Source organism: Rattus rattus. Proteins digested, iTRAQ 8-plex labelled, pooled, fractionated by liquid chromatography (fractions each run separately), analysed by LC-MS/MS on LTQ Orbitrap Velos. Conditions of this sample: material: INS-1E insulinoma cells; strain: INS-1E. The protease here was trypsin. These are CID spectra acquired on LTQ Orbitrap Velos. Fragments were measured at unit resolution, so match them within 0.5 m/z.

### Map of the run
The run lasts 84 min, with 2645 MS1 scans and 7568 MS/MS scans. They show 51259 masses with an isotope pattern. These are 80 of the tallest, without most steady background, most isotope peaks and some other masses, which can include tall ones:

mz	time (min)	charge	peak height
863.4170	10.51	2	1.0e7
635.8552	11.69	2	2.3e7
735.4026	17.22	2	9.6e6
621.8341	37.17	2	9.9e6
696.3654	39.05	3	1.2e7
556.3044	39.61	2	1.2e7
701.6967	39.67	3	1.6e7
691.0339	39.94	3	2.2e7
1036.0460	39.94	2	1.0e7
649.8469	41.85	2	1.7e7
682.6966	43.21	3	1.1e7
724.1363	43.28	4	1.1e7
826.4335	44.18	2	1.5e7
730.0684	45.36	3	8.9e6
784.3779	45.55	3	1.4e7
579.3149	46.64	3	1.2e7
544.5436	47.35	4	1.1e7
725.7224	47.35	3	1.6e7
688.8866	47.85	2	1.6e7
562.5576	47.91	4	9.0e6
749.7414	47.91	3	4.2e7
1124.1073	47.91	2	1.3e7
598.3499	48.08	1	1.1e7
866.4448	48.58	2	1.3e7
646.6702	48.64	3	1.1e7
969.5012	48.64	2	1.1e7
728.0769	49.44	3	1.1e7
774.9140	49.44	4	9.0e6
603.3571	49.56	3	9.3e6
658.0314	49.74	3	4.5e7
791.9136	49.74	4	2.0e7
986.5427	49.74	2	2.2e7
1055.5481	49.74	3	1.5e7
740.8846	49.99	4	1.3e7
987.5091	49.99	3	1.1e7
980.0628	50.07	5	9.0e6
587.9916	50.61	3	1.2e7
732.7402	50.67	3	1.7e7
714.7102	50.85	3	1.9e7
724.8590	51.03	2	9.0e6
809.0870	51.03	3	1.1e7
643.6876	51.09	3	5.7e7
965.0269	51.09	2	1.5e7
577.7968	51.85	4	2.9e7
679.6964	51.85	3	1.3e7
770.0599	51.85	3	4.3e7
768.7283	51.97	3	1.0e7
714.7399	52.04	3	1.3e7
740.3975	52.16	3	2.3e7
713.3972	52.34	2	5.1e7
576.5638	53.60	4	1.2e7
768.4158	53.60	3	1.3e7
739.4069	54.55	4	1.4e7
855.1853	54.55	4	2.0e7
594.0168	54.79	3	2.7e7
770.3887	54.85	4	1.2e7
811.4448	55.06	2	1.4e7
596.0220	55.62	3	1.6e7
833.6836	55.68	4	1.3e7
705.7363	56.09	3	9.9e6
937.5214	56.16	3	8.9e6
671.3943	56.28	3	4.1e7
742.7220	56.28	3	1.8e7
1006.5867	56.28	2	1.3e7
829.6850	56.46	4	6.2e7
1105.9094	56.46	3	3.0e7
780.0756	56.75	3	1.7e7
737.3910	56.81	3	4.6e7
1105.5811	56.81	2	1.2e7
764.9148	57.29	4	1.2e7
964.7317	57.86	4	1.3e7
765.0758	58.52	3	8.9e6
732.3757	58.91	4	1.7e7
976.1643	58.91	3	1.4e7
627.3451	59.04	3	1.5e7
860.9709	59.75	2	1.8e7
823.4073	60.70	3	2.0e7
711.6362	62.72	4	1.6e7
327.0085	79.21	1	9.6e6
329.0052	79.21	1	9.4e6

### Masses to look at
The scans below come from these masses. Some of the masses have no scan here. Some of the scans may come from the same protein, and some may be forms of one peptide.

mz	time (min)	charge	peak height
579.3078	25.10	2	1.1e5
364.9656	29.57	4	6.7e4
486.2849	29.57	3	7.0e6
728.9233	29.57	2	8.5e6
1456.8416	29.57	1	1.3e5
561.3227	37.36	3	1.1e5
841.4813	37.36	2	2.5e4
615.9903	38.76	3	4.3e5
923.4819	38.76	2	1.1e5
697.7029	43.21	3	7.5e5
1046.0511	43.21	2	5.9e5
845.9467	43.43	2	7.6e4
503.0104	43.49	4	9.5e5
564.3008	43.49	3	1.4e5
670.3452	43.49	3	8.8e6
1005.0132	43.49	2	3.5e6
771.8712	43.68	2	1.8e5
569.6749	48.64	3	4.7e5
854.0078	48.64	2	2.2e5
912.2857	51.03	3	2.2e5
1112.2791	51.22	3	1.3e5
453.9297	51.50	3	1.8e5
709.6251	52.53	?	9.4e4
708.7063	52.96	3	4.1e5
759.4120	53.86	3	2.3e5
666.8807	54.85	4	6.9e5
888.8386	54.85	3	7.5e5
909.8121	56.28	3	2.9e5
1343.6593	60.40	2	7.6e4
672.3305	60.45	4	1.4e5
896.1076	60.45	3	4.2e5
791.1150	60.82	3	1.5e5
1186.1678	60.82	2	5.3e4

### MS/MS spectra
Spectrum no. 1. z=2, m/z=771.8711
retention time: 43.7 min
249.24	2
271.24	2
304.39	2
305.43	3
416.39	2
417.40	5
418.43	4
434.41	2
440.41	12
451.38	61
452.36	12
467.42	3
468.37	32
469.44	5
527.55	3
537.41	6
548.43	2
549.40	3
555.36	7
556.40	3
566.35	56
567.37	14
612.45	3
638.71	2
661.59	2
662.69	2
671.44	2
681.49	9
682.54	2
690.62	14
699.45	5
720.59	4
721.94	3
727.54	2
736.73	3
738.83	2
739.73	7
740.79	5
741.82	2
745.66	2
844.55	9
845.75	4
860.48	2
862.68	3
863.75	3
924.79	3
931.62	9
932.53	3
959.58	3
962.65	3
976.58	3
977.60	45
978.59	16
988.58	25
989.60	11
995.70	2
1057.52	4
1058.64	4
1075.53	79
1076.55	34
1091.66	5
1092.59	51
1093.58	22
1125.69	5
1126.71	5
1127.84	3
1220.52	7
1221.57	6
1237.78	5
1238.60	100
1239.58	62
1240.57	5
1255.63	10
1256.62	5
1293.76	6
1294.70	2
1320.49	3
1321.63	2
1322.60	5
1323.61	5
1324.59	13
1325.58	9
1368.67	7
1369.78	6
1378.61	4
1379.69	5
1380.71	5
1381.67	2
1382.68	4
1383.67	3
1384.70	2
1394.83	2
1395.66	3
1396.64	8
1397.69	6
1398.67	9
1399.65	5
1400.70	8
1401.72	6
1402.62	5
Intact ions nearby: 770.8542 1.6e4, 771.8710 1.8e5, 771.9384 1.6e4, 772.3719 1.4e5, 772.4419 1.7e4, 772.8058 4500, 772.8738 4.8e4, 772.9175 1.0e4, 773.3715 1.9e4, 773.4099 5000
Best hit: (+304.21)-YSGSYN(+0.98)DYLR (high)
Source protein: RNA-binding protein 14 (Rbm14, M0R9Q1, Rattus norvegicus)
Peak annotations:
y2-NH3: 271.24
y3-NH3: 434.41
a1: 440.41
y3: 451.38
y3 M+1: 452.36
b1: 468.37
b1 M+1: 469.44
b2-H2O: 537.41
y4-H2O: 548.43
y4-NH3: 549.40
b2: 555.36
b2 M+1: 556.40
y4: 566.35
y4 M+1: 567.37
b3: 612.45
a4: 671.44
b4-H2O or y5: 681.49
b4: 699.45
y6 or b5-H2O: 844.55
b5: 862.68
y7: 931.62
y7 M+1: 932.53
b6-H2O: 959.58
b6: 977.60
b6 M+1: 978.59
y8: 988.58
y8 M+1: 989.60
y9-H2O: 1057.52
y9: 1075.53
y9 M+1: 1076.55
b7: 1092.59
b7 M+1: 1093.58
b8-NH3: 1238.60
b8-NH3 M+1: 1239.58
b8: 1255.63
b8 M+1: 1256.62
b9: 1368.67
b9 M+1: 1369.78

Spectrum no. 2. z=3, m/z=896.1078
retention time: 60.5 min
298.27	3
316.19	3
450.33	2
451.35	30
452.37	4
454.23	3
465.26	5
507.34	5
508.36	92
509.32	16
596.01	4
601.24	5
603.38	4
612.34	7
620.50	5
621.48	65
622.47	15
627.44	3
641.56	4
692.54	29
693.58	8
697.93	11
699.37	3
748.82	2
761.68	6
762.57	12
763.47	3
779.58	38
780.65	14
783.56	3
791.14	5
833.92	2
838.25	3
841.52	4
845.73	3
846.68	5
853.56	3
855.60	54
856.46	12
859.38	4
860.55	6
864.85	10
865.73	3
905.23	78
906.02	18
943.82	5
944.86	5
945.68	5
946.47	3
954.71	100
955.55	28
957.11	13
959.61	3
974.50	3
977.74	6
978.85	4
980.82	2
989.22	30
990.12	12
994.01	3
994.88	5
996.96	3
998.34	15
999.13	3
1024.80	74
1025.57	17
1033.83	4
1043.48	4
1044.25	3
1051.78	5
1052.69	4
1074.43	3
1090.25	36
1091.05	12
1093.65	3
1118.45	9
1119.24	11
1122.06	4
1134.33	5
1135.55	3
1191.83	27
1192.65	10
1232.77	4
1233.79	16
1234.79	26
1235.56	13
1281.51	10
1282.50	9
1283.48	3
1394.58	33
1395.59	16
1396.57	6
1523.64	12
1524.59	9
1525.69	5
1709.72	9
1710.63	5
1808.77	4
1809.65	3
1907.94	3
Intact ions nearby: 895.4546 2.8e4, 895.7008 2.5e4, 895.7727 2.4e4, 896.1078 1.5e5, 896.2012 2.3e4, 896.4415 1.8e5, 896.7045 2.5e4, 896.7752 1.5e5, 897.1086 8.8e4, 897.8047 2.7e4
Best hit: (+304.21)-C(+57.02)FSC(+57.02)DC(+57.02)FIEGEVVSALGK(+304.21) (high)
Source protein: Actin-binding LIM protein 2 (Ablim2, Q6KC51, Rattus norvegicus)
Peak annotations:
y1: 451.35
y1 M+1: 452.37
b1: 465.26
y2: 508.36
y2 M+1: 509.32
b2: 612.34
y3: 621.48
y3 M+1: 622.47
y4: 692.54
y4 M+1: 693.58
b8^2: 697.93
b3: 699.37
b9^2 or y5-NH3: 762.57
y5: 779.58
y5 M+1: 780.65
b11^2: 855.60
b4: 859.38
y6-H2O: 860.55
b12^2: 905.23
b13^2: 954.71
y7-H2O: 959.61
b5: 974.50
y7: 977.74
y7 M+1: 978.85
b14-H2O^2: 989.22
b14^2: 998.34
b15-H2O^2: 1024.80
b16^2: 1090.25
b17^2: 1118.45
b6: 1134.33
b7: 1281.51
b7 M+1: 1282.50
b8: 1394.58
b8 M+1: 1395.59
b9: 1523.64
b9 M+1: 1524.59
b11: 1709.72
b11 M+1: 1710.63
b12: 1808.77
b12 M+1: 1809.65
b13: 1907.94

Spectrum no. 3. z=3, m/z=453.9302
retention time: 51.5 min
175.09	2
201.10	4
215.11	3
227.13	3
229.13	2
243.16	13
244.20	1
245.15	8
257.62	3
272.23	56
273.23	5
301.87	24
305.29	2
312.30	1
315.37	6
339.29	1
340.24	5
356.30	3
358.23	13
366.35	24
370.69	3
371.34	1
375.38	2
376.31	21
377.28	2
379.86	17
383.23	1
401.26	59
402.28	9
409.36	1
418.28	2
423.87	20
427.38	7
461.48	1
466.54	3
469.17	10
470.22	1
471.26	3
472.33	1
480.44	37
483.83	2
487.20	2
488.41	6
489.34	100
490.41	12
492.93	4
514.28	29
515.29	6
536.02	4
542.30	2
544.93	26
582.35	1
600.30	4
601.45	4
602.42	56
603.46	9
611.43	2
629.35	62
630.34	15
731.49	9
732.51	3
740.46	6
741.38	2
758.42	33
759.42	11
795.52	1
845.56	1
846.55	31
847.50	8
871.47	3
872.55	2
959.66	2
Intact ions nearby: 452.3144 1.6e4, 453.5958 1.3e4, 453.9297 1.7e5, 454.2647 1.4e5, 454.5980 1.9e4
Best hit: (+304.21)-AIIEDLEPR (high)
Source protein: Protein Hook homolog 3 (Hook3, A0A8I5ZWS4, Rattus norvegicus)
Peak annotations:
y3^2: 201.10
y4^2: 257.62
y2: 272.23
b3^2: 301.87
y5^2: 315.37
b4^2: 366.35
y6-H2O^2: 370.69
b1: 376.31
b1 M+1: 377.28
y6^2: 379.86
y3: 401.26
y3 M+1: 402.28
b5^2: 423.87
y7-H2O^2: 427.38
b6^2: 480.44
b2: 489.34
b2 M+1: 490.41
y8^2: 492.93
y4: 514.28
y4 M+1: 515.29
b7-H2O^2: 536.02
b7^2: 544.93
b3: 602.42
b3 M+1: 603.46
y5: 629.35
y5 M+1: 630.34
b4: 731.49
b4 M+1: 732.51
y6: 758.42
y6 M+1: 759.42
b5: 846.55
b5 M+1: 847.50
y7: 871.47
y7 M+1: 872.55

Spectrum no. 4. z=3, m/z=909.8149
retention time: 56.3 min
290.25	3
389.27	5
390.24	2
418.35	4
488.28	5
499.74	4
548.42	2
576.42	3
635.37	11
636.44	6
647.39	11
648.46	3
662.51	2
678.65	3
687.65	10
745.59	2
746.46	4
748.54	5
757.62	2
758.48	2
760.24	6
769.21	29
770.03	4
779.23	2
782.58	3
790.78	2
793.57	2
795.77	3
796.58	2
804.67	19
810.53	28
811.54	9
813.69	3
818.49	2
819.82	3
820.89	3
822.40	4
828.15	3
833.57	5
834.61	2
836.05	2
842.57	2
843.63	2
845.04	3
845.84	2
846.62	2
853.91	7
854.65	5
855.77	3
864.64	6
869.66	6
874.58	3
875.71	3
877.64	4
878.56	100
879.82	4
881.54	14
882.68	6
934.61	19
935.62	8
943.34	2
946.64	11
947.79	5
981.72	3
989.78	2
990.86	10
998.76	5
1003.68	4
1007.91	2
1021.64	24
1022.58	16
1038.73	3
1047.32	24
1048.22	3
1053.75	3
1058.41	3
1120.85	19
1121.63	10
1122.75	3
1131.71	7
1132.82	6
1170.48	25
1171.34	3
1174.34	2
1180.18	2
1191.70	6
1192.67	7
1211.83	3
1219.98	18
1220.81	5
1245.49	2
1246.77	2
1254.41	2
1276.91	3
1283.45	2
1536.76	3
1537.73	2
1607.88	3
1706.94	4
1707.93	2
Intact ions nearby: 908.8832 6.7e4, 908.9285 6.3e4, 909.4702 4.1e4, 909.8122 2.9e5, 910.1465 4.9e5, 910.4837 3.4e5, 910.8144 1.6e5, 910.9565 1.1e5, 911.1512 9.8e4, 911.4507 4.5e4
Best hit: (+304.21)-GTIQELGQNQYAVSGEIFVVDR (high)
Source protein: DNA topoisomerase 2 (Top2b, A0A8I5Y7L4, Rattus norvegicus)
Peak annotations:
y2: 290.25
y3: 389.27
y4: 488.28
a3: 548.42
b3: 576.42
y5: 635.37
y5 M+1: 636.44
b10^2: 687.65
y6: 748.54
b11^2: 769.21
b12^2: 804.67
b5: 833.57
b5 M+1: 834.61
y7: 877.64
y8: 934.61
y8 M+1: 935.62
b6: 946.64
b6 M+1: 947.79
b16^2: 990.86
y9: 1021.64
y9 M+1: 1022.58
b17^2: 1047.32
b18^2: 1120.85
b8: 1131.71
b8 M+1: 1132.82
b19^2: 1170.48
y11: 1191.70
b20^2: 1219.98
b12: 1607.88
b13: 1706.94

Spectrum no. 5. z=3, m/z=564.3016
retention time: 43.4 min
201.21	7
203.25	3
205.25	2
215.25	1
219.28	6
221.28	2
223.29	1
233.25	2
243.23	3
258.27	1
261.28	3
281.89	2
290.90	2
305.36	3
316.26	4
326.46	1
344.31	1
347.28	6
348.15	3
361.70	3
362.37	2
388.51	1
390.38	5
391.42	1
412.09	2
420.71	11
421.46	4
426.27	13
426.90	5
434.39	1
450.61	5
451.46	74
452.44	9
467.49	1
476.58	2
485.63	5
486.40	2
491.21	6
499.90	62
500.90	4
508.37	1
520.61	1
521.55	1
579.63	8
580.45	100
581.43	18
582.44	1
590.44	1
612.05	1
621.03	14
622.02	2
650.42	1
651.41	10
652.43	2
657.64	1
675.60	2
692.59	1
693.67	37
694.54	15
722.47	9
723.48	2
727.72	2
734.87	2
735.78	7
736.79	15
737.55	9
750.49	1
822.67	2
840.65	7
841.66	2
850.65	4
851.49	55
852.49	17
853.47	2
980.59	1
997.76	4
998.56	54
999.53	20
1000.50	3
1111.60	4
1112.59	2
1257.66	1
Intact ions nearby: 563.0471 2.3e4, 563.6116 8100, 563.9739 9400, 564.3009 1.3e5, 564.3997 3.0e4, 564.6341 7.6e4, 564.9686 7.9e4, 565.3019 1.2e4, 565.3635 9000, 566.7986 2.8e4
Best hit: (+304.21)-DAC(+57.02)AEFLEK(+304.21) (high)
Source protein: Nuclear restricted protein in brain (Enc1, A0A8I5Y5L9, Rattus norvegicus)
Peak annotations:
y3^2: 347.28
b4^2: 361.70
y4^2: 420.71
b5^2: 426.27
y1: 451.46
y1 M+1: 452.44
y5^2: 485.63
b6^2: 499.90
y2: 580.45
y2 M+1: 581.43
b8^2: 621.03
b3: 651.41
b3 M+1: 652.43
y3: 693.67
y3 M+1: 694.54
b4: 722.47
b4 M+1: 723.48
y4: 840.65
y4 M+1: 841.66
b5: 851.49
b5 M+1: 852.49
b6: 998.56
b6 M+1: 999.53
b7: 1111.60
b7 M+1: 1112.59

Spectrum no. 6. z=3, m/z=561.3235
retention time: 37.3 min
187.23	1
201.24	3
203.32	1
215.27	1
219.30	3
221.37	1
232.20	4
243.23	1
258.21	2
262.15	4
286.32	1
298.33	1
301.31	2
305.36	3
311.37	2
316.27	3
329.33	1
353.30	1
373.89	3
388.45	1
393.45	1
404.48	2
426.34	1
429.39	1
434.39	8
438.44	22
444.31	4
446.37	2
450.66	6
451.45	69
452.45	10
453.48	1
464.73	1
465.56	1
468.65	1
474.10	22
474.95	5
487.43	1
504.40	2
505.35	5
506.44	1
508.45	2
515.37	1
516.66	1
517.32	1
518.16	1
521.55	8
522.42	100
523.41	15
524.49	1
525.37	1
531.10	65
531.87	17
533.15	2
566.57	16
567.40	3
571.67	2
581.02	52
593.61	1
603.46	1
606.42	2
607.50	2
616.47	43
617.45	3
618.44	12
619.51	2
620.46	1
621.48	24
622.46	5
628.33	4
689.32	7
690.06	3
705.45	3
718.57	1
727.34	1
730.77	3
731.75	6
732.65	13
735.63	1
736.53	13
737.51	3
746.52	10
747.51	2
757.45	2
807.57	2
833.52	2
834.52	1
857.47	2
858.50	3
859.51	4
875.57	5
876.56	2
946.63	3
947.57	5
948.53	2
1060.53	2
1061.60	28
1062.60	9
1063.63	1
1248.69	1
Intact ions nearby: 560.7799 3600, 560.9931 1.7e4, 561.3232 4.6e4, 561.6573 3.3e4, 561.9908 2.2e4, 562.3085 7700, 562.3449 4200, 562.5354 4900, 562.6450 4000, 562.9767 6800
Best hit: (+304.21)-EALQEADVAK(+304.21) (high)
Source protein: Disks large homolog 5 (Dlg5, A0A8I6GLX4, Rattus norvegicus)
Peak annotations:
y3^2: 311.37
b1 or y1-NH3: 434.39
b5^2: 438.44
y1: 451.45
y1 M+1: 452.45
b6^2: 474.10
y2-H2O: 504.40
y2: 522.42
y2 M+1: 523.41
b7^2: 531.10
y7^2: 533.15
b8^2: 581.02
b9-H2O^2: 607.50
b9^2: 616.47
b3: 618.44
b3 M+1: 619.51
y3: 621.48
y3 M+1: 622.46
y4: 736.53
y4 M+1: 737.51
b4: 746.52
b4 M+1: 747.51
y5: 807.57
b5-NH3: 858.50
b5: 875.57
b5 M+1: 876.56
b6: 946.63
b7: 1061.60
b7 M+1: 1062.60

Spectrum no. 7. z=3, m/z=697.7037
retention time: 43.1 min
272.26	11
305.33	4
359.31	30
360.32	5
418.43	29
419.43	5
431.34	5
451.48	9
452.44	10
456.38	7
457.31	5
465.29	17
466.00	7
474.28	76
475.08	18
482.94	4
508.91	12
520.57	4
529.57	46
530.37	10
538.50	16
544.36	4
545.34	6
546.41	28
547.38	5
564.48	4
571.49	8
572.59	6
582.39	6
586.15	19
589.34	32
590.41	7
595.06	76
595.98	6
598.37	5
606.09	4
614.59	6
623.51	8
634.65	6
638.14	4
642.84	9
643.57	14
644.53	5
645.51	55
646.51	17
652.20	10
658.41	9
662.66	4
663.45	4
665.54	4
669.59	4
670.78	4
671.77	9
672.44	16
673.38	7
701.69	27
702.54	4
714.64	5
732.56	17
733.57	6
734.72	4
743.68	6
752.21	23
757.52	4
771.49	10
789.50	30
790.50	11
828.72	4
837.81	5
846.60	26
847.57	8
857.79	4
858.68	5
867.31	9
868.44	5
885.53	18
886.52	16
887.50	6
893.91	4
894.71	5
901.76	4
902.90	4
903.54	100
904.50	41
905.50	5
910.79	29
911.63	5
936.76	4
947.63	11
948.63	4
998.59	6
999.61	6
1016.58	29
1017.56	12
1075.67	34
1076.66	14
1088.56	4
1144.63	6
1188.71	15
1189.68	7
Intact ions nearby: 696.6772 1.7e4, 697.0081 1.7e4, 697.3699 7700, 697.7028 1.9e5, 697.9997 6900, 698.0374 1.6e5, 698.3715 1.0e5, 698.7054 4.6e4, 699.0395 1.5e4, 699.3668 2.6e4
Best hit: (+304.21)-IQVSNTQINVTDDSPR (high)
Source protein: Similar to CG31653-PA, isoform CRA_a (Bltp3b, A6IFS5, Rattus norvegicus)
Peak annotations:
y2: 272.26
y3: 359.31
y3 M+1: 360.32
b1: 418.43
b1 M+1: 419.43
y8^2: 452.44
y4: 474.28
y4 M+1: 475.08
y9^2: 508.91
b7^2: 538.50
b2: 546.41
b2 M+1: 547.38
b8-H2O^2: 586.15
y5: 589.34
y5 M+1: 590.41
b8^2: 595.06
y11^2: 623.51
b3: 645.51
b3 M+1: 646.51
b9^2: 652.20
b10^2: 701.69
b4: 732.56
b4 M+1: 733.57
b11^2: 752.21
y7-H2O: 771.49
y7: 789.50
y7 M+1: 790.50
b5: 846.60
b5 M+1: 847.57
b13^2: 867.31
y8-H2O: 885.53
y8: 903.54
y8 M+1: 904.50
b14^2: 910.79
b6: 947.63
b6 M+1: 948.63
y9-H2O: 998.59
y9: 1016.58
y9 M+1: 1017.56
b7: 1075.67
b7 M+1: 1076.66
y10: 1144.63
b8: 1188.71
b8 M+1: 1189.68

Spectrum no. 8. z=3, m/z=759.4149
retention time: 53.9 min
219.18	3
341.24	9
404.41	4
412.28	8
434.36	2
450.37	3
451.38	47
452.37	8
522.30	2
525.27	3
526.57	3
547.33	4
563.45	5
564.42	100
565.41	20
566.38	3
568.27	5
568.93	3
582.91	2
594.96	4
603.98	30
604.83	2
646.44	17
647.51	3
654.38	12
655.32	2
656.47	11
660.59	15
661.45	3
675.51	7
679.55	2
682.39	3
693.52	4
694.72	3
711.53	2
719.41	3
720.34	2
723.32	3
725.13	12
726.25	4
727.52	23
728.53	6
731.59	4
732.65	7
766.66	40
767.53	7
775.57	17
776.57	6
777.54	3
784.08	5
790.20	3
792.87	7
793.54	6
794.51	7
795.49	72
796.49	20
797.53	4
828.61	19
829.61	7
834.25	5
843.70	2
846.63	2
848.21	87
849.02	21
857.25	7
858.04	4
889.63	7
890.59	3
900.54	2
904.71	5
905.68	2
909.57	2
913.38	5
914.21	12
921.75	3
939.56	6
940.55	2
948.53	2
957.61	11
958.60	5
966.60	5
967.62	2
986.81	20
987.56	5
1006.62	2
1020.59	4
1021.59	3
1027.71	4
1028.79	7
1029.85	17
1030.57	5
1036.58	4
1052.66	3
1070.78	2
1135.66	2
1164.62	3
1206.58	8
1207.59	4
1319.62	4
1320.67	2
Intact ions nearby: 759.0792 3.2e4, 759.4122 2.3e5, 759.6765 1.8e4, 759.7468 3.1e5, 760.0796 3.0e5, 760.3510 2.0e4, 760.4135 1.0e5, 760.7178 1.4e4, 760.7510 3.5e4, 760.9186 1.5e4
Best hit: (+304.21)-TM(+15.99)EIPQDALETYLK(+304.21) (high)
Source protein: Acyl-CoA dehydrogenase family, member 10 (Acad10, A0ABZ3NNP8, Rattus norvegicus)
Peak annotations:
y1-NH3: 434.36
y1: 451.38
y1 M+1: 452.37
y2: 564.42
y2 M+1: 565.41
b8^2: 603.98
a3: 654.38
b9^2: 660.59
b3: 682.39
b10^2: 725.13
y3: 727.52
y3 M+1: 728.53
b11-H2O^2: 766.66
b11^2: 775.57
b4: 795.49
b4 M+1: 796.49
y4: 828.61
y4 M+1: 829.61
b12-H2O^2: 848.21
y5-H2O: 939.56
y5: 957.61
y5 M+1: 958.60
b6: 1020.59
b6 M+1: 1021.59
y6-H2O: 1052.66
y6: 1070.78
b7: 1135.66
b8: 1206.58
b8 M+1: 1207.59

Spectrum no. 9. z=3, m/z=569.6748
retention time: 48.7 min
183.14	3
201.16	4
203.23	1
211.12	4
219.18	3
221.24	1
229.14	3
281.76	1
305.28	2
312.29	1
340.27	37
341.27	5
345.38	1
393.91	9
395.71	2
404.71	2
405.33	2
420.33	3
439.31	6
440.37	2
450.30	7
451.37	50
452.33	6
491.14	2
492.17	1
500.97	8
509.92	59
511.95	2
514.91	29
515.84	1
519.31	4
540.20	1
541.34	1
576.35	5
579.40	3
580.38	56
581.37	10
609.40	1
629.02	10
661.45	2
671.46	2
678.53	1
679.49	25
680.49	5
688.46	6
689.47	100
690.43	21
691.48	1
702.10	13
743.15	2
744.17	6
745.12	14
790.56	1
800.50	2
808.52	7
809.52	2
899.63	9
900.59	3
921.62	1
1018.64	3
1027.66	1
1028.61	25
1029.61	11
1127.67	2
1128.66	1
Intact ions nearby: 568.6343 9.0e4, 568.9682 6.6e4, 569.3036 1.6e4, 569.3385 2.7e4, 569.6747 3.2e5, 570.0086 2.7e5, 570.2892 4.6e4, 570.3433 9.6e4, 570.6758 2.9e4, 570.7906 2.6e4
Best hit: (+304.21)-DVGLPLEVEK(+304.21) (high)
Source protein: Krev interaction trapped protein 1 (Krit1, A6K277, Rattus norvegicus)
Peak annotations:
y3^2: 340.27
b5^2: 393.91
b1: 420.33
b6^2: 450.30
y1: 451.37
y6-H2O^2: 500.97
y6^2: 509.92
b7^2: 514.91
b2: 519.31
b3: 576.35
y2: 580.38
y2 M+1: 581.37
b9^2: 629.02
y3: 679.49
y3 M+1: 680.49
b4: 689.47
b4 M+1: 690.43
y4: 808.52
y4 M+1: 809.52
b6: 899.63
b6 M+1: 900.59
y5: 921.62
y6: 1018.64
b7: 1028.61
b7 M+1: 1029.61
b8: 1127.67
b8 M+1: 1128.66

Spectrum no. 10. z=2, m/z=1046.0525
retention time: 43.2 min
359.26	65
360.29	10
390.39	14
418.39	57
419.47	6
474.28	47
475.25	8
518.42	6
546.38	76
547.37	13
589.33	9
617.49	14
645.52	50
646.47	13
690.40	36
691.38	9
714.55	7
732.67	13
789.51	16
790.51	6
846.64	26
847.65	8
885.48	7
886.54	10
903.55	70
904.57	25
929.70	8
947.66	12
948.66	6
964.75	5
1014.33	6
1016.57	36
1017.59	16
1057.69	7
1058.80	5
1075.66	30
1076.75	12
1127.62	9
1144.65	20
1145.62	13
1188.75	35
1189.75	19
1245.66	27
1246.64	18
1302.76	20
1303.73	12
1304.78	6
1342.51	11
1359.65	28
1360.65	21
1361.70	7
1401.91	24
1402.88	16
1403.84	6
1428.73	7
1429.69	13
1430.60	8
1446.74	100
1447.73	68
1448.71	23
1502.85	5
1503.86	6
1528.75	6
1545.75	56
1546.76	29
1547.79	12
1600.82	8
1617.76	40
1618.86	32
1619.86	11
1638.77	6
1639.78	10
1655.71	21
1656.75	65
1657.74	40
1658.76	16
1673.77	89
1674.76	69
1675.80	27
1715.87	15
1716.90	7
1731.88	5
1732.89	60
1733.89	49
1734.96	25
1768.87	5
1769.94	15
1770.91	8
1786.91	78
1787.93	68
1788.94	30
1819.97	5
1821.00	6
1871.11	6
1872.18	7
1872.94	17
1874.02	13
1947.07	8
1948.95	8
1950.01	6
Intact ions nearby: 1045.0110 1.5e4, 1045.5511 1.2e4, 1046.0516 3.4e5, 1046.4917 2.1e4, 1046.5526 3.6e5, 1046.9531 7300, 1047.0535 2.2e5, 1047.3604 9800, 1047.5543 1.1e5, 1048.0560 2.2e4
Same neutral mass as scan 7, in a different charge state and at about the same time. Shared peaks include scan 7's b8, y3, y4, y5, y7, y8, y9 and y10.
Best hit: (+304.21)-IQVSNTQINVTDDSPR (high)
Source protein: Similar to CG31653-PA, isoform CRA_a (Bltp3b, A6IFS5, Rattus norvegicus)
Peak annotations:
y3: 359.26
y3 M+1: 360.29
a1: 390.39
b1: 418.39
b1 M+1: 419.47
y4: 474.28
y4 M+1: 475.25
a2: 518.42
b2: 546.38
b2 M+1: 547.37
y5: 589.33
a3: 617.49
b3: 645.52
b3 M+1: 646.47
y6: 690.40
y6 M+1: 691.38
b4-H2O: 714.55
b4: 732.67
y7: 789.51
y7 M+1: 790.51
b5: 846.64
b5 M+1: 847.65
y8-H2O: 885.48
y8-NH3: 886.54
y8: 903.55
y8 M+1: 904.57
b6-H2O: 929.70
b6: 947.66
b6 M+1: 948.66
y9: 1016.57
y9 M+1: 1017.59
b7-H2O: 1057.69
b7-H2O M+1: 1058.80
b7: 1075.66
b7 M+1: 1076.75
y10-NH3: 1127.62
y10: 1144.65
y10 M+1: 1145.62
b8: 1188.75
b8 M+1: 1189.75
y11: 1245.66
y11 M+1: 1246.64
b9: 1302.76
b9 M+1: 1303.73
y12: 1359.65
y12 M+1: 1360.65
b10: 1401.91
b10 M+1: 1402.88
y13-H2O: 1428.73
y13-NH3: 1429.69
y13-NH3 M+1: 1430.60
y13: 1446.74
y13 M+1: 1447.73
b11: 1502.85
b11 M+1: 1503.86
y14-NH3: 1528.75
y14: 1545.75
y14 M+1: 1546.76
b12-NH3: 1600.82
y15: 1673.77
y15 M+1: 1674.76
b13-NH3: 1715.87
b13-NH3 M+1: 1716.90
b13: 1732.89
b13 M+1: 1733.89
b14: 1819.97
b14 M+1: 1821.00

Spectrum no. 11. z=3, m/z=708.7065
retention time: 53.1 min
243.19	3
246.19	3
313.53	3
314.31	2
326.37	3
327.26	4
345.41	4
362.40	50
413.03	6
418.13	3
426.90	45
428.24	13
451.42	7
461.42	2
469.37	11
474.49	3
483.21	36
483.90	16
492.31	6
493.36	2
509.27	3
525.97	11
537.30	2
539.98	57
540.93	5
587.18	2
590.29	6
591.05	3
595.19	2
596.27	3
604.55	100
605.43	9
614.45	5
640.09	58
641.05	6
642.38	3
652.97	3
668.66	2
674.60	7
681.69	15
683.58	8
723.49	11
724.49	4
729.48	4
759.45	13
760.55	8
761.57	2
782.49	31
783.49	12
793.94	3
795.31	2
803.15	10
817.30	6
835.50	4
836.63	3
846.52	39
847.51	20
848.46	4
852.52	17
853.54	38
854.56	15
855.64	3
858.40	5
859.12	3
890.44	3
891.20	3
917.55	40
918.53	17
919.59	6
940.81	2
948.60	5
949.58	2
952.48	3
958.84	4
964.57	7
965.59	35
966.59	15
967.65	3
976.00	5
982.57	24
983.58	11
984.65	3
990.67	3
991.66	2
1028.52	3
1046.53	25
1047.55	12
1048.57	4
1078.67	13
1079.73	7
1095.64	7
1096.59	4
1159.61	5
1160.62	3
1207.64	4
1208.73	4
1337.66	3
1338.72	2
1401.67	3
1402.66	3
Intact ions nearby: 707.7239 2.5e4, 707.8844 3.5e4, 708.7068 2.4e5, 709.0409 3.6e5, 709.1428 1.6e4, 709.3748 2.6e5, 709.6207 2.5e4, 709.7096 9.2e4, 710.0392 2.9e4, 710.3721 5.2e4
Best hit: (+304.21)-RFDEILEASD(-18.01)GIM(+15.99)VAR (medium) or (+304.21)-RFDEILEAS(-18.01)DGIM(+15.99)VAR (very low)
Source protein: Pyruvate kinase PKM (Pkm, P11980, Rattus norvegicus)
Peak annotations (top candidate):
y2: 246.19
y3-H2O: 327.26
y3: 345.41
b3^2: 362.40
b4^2: 426.90
b1: 461.42
b5^2: 483.21
y4: 492.31
y4 M+1: 493.36
b6^2: 539.98
b7^2: 604.55
y5: 605.43
b8^2: 640.09
b9^2: 683.58
b3: 723.49
b3 M+1: 724.49
y7: 759.45
b4-NH3: 835.50
y8: 846.52
y8 M+1: 847.51
b4: 852.52
y9: 917.55
y9 M+1: 918.53
b5-NH3: 948.60
b5-NH3 M+1: 949.58
b5: 965.59
b5 M+1: 966.59
y10: 1046.53
y10 M+1: 1047.55
b6: 1078.67
b6 M+1: 1079.73
y11: 1159.61
y11 M+1: 1160.62
b7: 1207.64
b7 M+1: 1208.73
y13: 1401.67
y13 M+1: 1402.66

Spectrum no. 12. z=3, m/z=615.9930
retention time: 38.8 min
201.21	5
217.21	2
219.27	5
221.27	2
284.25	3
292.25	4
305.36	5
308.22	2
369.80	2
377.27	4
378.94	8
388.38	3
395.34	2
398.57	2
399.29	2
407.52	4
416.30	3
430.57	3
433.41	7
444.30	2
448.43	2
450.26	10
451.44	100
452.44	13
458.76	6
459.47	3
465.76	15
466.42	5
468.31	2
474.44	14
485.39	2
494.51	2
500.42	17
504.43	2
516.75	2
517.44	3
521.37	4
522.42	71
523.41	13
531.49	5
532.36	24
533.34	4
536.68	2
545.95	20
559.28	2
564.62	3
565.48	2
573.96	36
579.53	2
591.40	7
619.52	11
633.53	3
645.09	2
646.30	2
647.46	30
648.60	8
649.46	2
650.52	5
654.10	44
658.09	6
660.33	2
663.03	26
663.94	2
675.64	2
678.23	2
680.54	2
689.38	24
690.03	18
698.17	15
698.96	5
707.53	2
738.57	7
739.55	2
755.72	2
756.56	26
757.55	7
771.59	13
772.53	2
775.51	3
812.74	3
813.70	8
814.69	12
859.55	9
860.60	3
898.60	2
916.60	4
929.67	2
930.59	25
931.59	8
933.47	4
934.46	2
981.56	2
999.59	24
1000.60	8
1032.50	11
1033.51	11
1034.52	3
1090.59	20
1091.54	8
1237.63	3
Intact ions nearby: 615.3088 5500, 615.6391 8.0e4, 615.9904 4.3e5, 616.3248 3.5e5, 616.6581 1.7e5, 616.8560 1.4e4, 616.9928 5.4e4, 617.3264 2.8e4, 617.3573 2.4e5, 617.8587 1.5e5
Best hit: (+304.21)-QVDPDAC(+57.02)FSAK(+304.21) (high)
Source protein: Non-selective voltage-gated ion channel VDAC1 (Vdac1, Q9Z2L0, Rattus norvegicus)
Peak annotations:
y3^2: 305.36
y4^2: 378.94
y1: 451.44
y1 M+1: 452.44
y5^2: 458.76
b6^2: 465.76
y6^2: 494.51
y2: 522.42
y2 M+1: 523.41
b2: 532.36
b2 M+1: 533.34
b7^2: 545.95
b8^2 or a3: 619.52
b3: 647.46
b3 M+1: 648.60
b9-H2O^2: 654.10
y9^2: 658.09
b9^2: 663.03
b10-H2O^2: 689.38
y4-H2O: 738.57
y4: 756.56
y4 M+1: 757.55
b5: 859.55
b5 M+1: 860.60
y5: 916.60
b6: 930.59
b6 M+1: 931.59
b7: 1090.59
b7 M+1: 1091.54
b8: 1237.63

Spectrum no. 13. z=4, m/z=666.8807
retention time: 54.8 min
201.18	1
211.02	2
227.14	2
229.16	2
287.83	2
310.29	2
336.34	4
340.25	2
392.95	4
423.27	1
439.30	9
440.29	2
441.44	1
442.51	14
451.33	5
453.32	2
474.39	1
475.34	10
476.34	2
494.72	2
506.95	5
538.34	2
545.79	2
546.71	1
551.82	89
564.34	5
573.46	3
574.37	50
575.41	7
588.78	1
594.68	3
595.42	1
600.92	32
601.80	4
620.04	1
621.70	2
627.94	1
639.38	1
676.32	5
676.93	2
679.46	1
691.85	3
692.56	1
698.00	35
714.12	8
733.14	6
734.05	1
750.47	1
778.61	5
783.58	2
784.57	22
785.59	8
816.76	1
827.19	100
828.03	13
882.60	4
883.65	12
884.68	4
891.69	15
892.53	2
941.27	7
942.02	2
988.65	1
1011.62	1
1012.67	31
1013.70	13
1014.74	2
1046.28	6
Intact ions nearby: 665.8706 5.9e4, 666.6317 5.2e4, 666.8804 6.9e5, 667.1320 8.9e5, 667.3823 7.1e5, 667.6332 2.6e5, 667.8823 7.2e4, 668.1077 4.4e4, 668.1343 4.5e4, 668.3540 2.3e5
Best hit: (+304.21)-GIVPIVEPEILPDGDHDLK(+304.21) (high)
Source protein: Fructose-bisphosphate aldolase A (Aldoa, P05065, Rattus norvegicus) (or a close relative)
Peak annotations:
y3^2: 340.25
b6^2: 442.51
y1: 451.33
b2: 475.34
b2 M+1: 476.34
y6^2: 494.72
y12^3: 551.82
y2: 564.34
b3: 574.37
b3 M+1: 575.41
y8^2: 600.92
y16^3: 698.00
y10^2: 714.12
b11^2: 733.14
y11^2: 778.61
b5: 784.57
b5 M+1: 785.59
y12^2: 827.19
y13-H2O^2: 882.60
b6: 883.65
b6 M+1: 884.68
y13^2: 891.69
y14^2: 941.27
b7: 1012.67
b7 M+1: 1013.70
y16^2: 1046.28

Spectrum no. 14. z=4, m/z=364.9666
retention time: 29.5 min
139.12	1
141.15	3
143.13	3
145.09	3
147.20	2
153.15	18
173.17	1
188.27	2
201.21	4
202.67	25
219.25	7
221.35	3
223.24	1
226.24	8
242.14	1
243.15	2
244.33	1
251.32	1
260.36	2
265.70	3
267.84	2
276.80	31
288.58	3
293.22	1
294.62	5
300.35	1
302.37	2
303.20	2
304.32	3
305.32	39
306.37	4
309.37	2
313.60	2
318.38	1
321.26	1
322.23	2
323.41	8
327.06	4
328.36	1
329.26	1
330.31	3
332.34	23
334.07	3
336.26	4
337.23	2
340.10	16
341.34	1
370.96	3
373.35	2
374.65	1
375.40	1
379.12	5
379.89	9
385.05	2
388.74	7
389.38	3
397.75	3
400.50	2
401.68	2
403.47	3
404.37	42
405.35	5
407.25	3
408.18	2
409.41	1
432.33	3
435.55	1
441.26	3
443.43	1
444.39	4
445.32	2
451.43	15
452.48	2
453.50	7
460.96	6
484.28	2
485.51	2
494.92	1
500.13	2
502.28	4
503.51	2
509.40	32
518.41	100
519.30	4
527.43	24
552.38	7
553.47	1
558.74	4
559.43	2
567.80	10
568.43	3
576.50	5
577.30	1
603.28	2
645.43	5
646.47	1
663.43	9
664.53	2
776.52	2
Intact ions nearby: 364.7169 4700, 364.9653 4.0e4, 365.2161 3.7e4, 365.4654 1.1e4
Best hit: (+304.21)-VN(+0.98)GSLETK(+304.21) (fairly high)
Source protein: Non-selective voltage-gated ion channel VDAC1 (Vdac1, Q9Z2L0, Rattus norvegicus)
Peak annotations:
b1^2: 202.67
y2^2: 276.80
b4-H2O^2: 323.41
b4^2: 332.34
b5-H2O^2: 379.89
b1: 404.37
b1 M+1: 405.35
y1: 451.43
y1 M+1: 452.48
y7-H2O^2: 518.41
y7^2: 527.43
y2: 552.38
y2 M+1: 553.47
b3: 576.50
b3 M+1: 577.30
b4-H2O: 645.43
b4-H2O M+1: 646.47
b4: 663.43
b4 M+1: 664.53
b5: 776.52

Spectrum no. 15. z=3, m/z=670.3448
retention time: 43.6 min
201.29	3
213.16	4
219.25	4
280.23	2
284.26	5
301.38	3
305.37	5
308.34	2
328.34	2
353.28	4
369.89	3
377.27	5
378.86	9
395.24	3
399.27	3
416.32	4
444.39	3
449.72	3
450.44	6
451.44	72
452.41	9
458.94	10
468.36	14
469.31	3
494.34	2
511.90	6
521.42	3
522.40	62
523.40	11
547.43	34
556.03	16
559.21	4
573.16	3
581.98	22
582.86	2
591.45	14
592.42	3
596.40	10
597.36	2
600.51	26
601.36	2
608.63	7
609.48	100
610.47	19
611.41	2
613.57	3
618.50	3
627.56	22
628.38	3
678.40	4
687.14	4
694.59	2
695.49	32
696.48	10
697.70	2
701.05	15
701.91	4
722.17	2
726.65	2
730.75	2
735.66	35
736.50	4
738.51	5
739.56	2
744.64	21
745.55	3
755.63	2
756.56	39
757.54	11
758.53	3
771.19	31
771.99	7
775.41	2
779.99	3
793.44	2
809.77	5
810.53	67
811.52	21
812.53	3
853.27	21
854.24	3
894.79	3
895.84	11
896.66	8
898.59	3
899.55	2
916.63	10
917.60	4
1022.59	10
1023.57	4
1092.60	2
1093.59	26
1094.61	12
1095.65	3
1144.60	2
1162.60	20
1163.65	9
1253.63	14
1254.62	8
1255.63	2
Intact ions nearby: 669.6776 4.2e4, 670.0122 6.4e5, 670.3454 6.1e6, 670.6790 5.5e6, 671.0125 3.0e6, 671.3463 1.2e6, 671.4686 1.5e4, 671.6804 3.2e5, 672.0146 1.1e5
Relative to scan 12, this peptide measures about 163.06 Da heavier. Recurring here: that scan's y1, y2, y4, y4^2, y5, y5^2 and y6^2. Shifted by that mass, divided by the ion's charge: scan 12's b2 to 695.49 (b3 here), b3 to 810.53 (b4 here), b5 to 1022.59 (b6 here), b6 to 1093.59 (b7 here), b6^2 to 547.43 (b7^2 here).
Best hit: (+304.21)-YQVDPDAC(+57.02)FSAK(+304.21) (high)
Source protein: Non-selective voltage-gated ion channel VDAC1 (Vdac1, Q9Z2L0, Rattus norvegicus)
Peak annotations:
y4^2: 378.86
y1: 451.44
y1 M+1: 452.41
y5^2: 458.94
b1: 468.36
b1 M+1: 469.31
y6^2: 494.34
b6^2: 511.90
y2: 522.40
y2 M+1: 523.40
b7^2: 547.43
y3-H2O or y8-H2O^2: 591.45
b2: 596.40
b2 M+1: 597.36
y8^2: 600.51
y3: 609.48
y3 M+1: 610.47
b8^2: 627.56
b3: 695.49
b3 M+1: 696.48
b9^2: 701.05
b10-H2O^2: 735.66
y4-H2O: 738.51
b10^2: 744.64
y4: 756.56
y4 M+1: 757.54
b11-H2O^2 or y11^2: 771.19
b11^2: 779.99
b4-NH3: 793.44
b4: 810.53
b4 M+1: 811.52
y5-H2O: 898.59
y5: 916.63
y5 M+1: 917.60
b6: 1022.59
b6 M+1: 1023.57
b7: 1093.59
b7 M+1: 1094.61
b8: 1253.63
b8 M+1: 1254.62

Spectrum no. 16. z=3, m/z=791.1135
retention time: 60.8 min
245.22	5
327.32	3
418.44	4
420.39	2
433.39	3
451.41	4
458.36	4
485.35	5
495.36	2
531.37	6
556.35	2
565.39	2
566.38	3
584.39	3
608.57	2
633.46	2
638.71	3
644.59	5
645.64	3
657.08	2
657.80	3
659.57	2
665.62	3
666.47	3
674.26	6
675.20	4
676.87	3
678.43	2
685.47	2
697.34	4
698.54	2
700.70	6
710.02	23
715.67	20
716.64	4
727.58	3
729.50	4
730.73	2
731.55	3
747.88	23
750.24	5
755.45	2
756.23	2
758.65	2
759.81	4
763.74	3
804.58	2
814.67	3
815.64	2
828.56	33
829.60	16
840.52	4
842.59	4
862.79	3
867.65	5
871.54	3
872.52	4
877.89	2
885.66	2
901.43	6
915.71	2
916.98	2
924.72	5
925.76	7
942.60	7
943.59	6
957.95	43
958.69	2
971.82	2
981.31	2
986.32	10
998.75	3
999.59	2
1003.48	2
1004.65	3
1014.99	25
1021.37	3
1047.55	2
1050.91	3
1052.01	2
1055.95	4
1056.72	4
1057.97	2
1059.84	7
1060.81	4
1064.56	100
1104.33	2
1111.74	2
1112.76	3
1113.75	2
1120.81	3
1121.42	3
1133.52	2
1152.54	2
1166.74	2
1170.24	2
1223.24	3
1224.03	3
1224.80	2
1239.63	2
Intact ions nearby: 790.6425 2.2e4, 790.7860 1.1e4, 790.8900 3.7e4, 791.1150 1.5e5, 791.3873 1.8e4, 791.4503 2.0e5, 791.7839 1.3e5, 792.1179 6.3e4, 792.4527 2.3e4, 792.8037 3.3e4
Best hit: (+304.21)-QLLLTADDRVNPC(+57.02)IGGVIL (high)
Source protein: Fructose-bisphosphate aldolase A (Aldoa, P05065, Rattus norvegicus)
Peak annotations:
y2: 245.22
b1: 433.39
y5: 458.36
b3: 659.57
b10^2: 715.67
y7: 731.55
y8: 828.56
y8 M+1: 829.60
y9: 942.60
b14^2: 957.95
b15^2: 986.32
b16^2: 1014.99
b7: 1059.84
b7 M+1: 1060.81
b17^2: 1064.56

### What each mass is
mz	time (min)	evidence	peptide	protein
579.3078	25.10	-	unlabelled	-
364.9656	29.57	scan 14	(+304.21)-VN(+0.98)GSLETK(+304.21)	Vdac1
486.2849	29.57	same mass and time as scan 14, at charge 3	(+304.21)-VN(+0.98)GSLETK(+304.21)	Vdac1
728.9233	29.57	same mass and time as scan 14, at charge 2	(+304.21)-VN(+0.98)GSLETK(+304.21)	Vdac1
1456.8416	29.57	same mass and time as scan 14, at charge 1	(+304.21)-VN(+0.98)GSLETK(+304.21)	Vdac1
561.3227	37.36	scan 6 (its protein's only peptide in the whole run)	(+304.21)-EALQEADVAK(+304.21)	Dlg5 (rests on one peptide)
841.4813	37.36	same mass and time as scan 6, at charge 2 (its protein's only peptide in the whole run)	(+304.21)-EALQEADVAK(+304.21)	Dlg5 (rests on one peptide)
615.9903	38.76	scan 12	(+304.21)-QVDPDAC(+57.02)FSAK(+304.21)	Vdac1
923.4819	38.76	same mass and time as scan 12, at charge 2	(+304.21)-QVDPDAC(+57.02)FSAK(+304.21)	Vdac1
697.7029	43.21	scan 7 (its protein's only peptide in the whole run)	(+304.21)-IQVSNTQINVTDDSPR	Bltp3b (rests on one peptide)
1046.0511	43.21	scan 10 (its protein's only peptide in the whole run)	(+304.21)-IQVSNTQINVTDDSPR	Bltp3b (rests on one peptide)
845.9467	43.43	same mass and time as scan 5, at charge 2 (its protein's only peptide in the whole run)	(+304.21)-DAC(+57.02)AEFLEK(+304.21)	Enc1 (rests on one peptide)
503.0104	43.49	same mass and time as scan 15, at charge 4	(+304.21)-YQVDPDAC(+57.02)FSAK(+304.21)	Vdac1
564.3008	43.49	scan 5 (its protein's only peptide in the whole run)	(+304.21)-DAC(+57.02)AEFLEK(+304.21)	Enc1 (rests on one peptide)
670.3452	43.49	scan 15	(+304.21)-YQVDPDAC(+57.02)FSAK(+304.21)	Vdac1
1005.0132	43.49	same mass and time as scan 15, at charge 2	(+304.21)-YQVDPDAC(+57.02)FSAK(+304.21)	Vdac1
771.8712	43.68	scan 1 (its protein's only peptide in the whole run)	(+304.21)-YSGSYN(+0.98)DYLR	Rbm14 (rests on one peptide)
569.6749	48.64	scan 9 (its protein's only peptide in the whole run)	(+304.21)-DVGLPLEVEK(+304.21)	Krit1 (rests on one peptide)
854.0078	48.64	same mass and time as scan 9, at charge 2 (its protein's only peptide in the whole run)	(+304.21)-DVGLPLEVEK(+304.21)	Krit1 (rests on one peptide)
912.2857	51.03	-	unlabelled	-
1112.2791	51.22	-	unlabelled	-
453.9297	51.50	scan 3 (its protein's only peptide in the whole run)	(+304.21)-AIIEDLEPR	Hook3 (rests on one peptide)
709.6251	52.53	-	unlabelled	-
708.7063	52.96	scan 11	(+304.21)-RFDEILEASD(-18.01)GIM(+15.99)VAR (site uncertain)	Pkm
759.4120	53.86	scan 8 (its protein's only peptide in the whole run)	(+304.21)-TM(+15.99)EIPQDALETYLK(+304.21)	Acad10 (rests on one peptide)
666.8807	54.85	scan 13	(+304.21)-GIVPIVEPEILPDGDHDLK(+304.21)	Aldoa (or a close relative)
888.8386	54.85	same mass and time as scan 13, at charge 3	(+304.21)-GIVPIVEPEILPDGDHDLK(+304.21)	Aldoa (or a close relative)
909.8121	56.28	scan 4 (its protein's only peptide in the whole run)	(+304.21)-GTIQELGQNQYAVSGEIFVVDR	Top2b (rests on one peptide)
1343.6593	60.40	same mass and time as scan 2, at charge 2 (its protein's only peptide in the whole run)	(+304.21)-C(+57.02)FSC(+57.02)DC(+57.02)FIEGEVVSALGK(+304.21)	Ablim2 (rests on one peptide)
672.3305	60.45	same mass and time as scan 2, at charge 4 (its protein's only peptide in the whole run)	(+304.21)-C(+57.02)FSC(+57.02)DC(+57.02)FIEGEVVSALGK(+304.21)	Ablim2 (rests on one peptide)
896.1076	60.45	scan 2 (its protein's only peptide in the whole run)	(+304.21)-C(+57.02)FSC(+57.02)DC(+57.02)FIEGEVVSALGK(+304.21)	Ablim2 (rests on one peptide)
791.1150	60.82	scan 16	(+304.21)-QLLLTADDRVNPC(+57.02)IGGVIL	Aldoa
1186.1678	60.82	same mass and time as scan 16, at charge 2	(+304.21)-QLLLTADDRVNPC(+57.02)IGGVIL	Aldoa

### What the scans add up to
- Scans 12, 14 and 15: 3 peptides of Non-selective voltage-gated ion channel VDAC1 (Vdac1, Q9Z2L0, Rattus norvegicus). These scans cover residues 54-61 and 225-236 of its 283 residues.
- Scans 13 and 16: 2 peptides of Fructose-bisphosphate aldolase A (Aldoa, P05065, Rattus norvegicus). These scans cover residues 61-79 and 182-200 of its 364 residues. 1 of the peptides could also come from a close relative.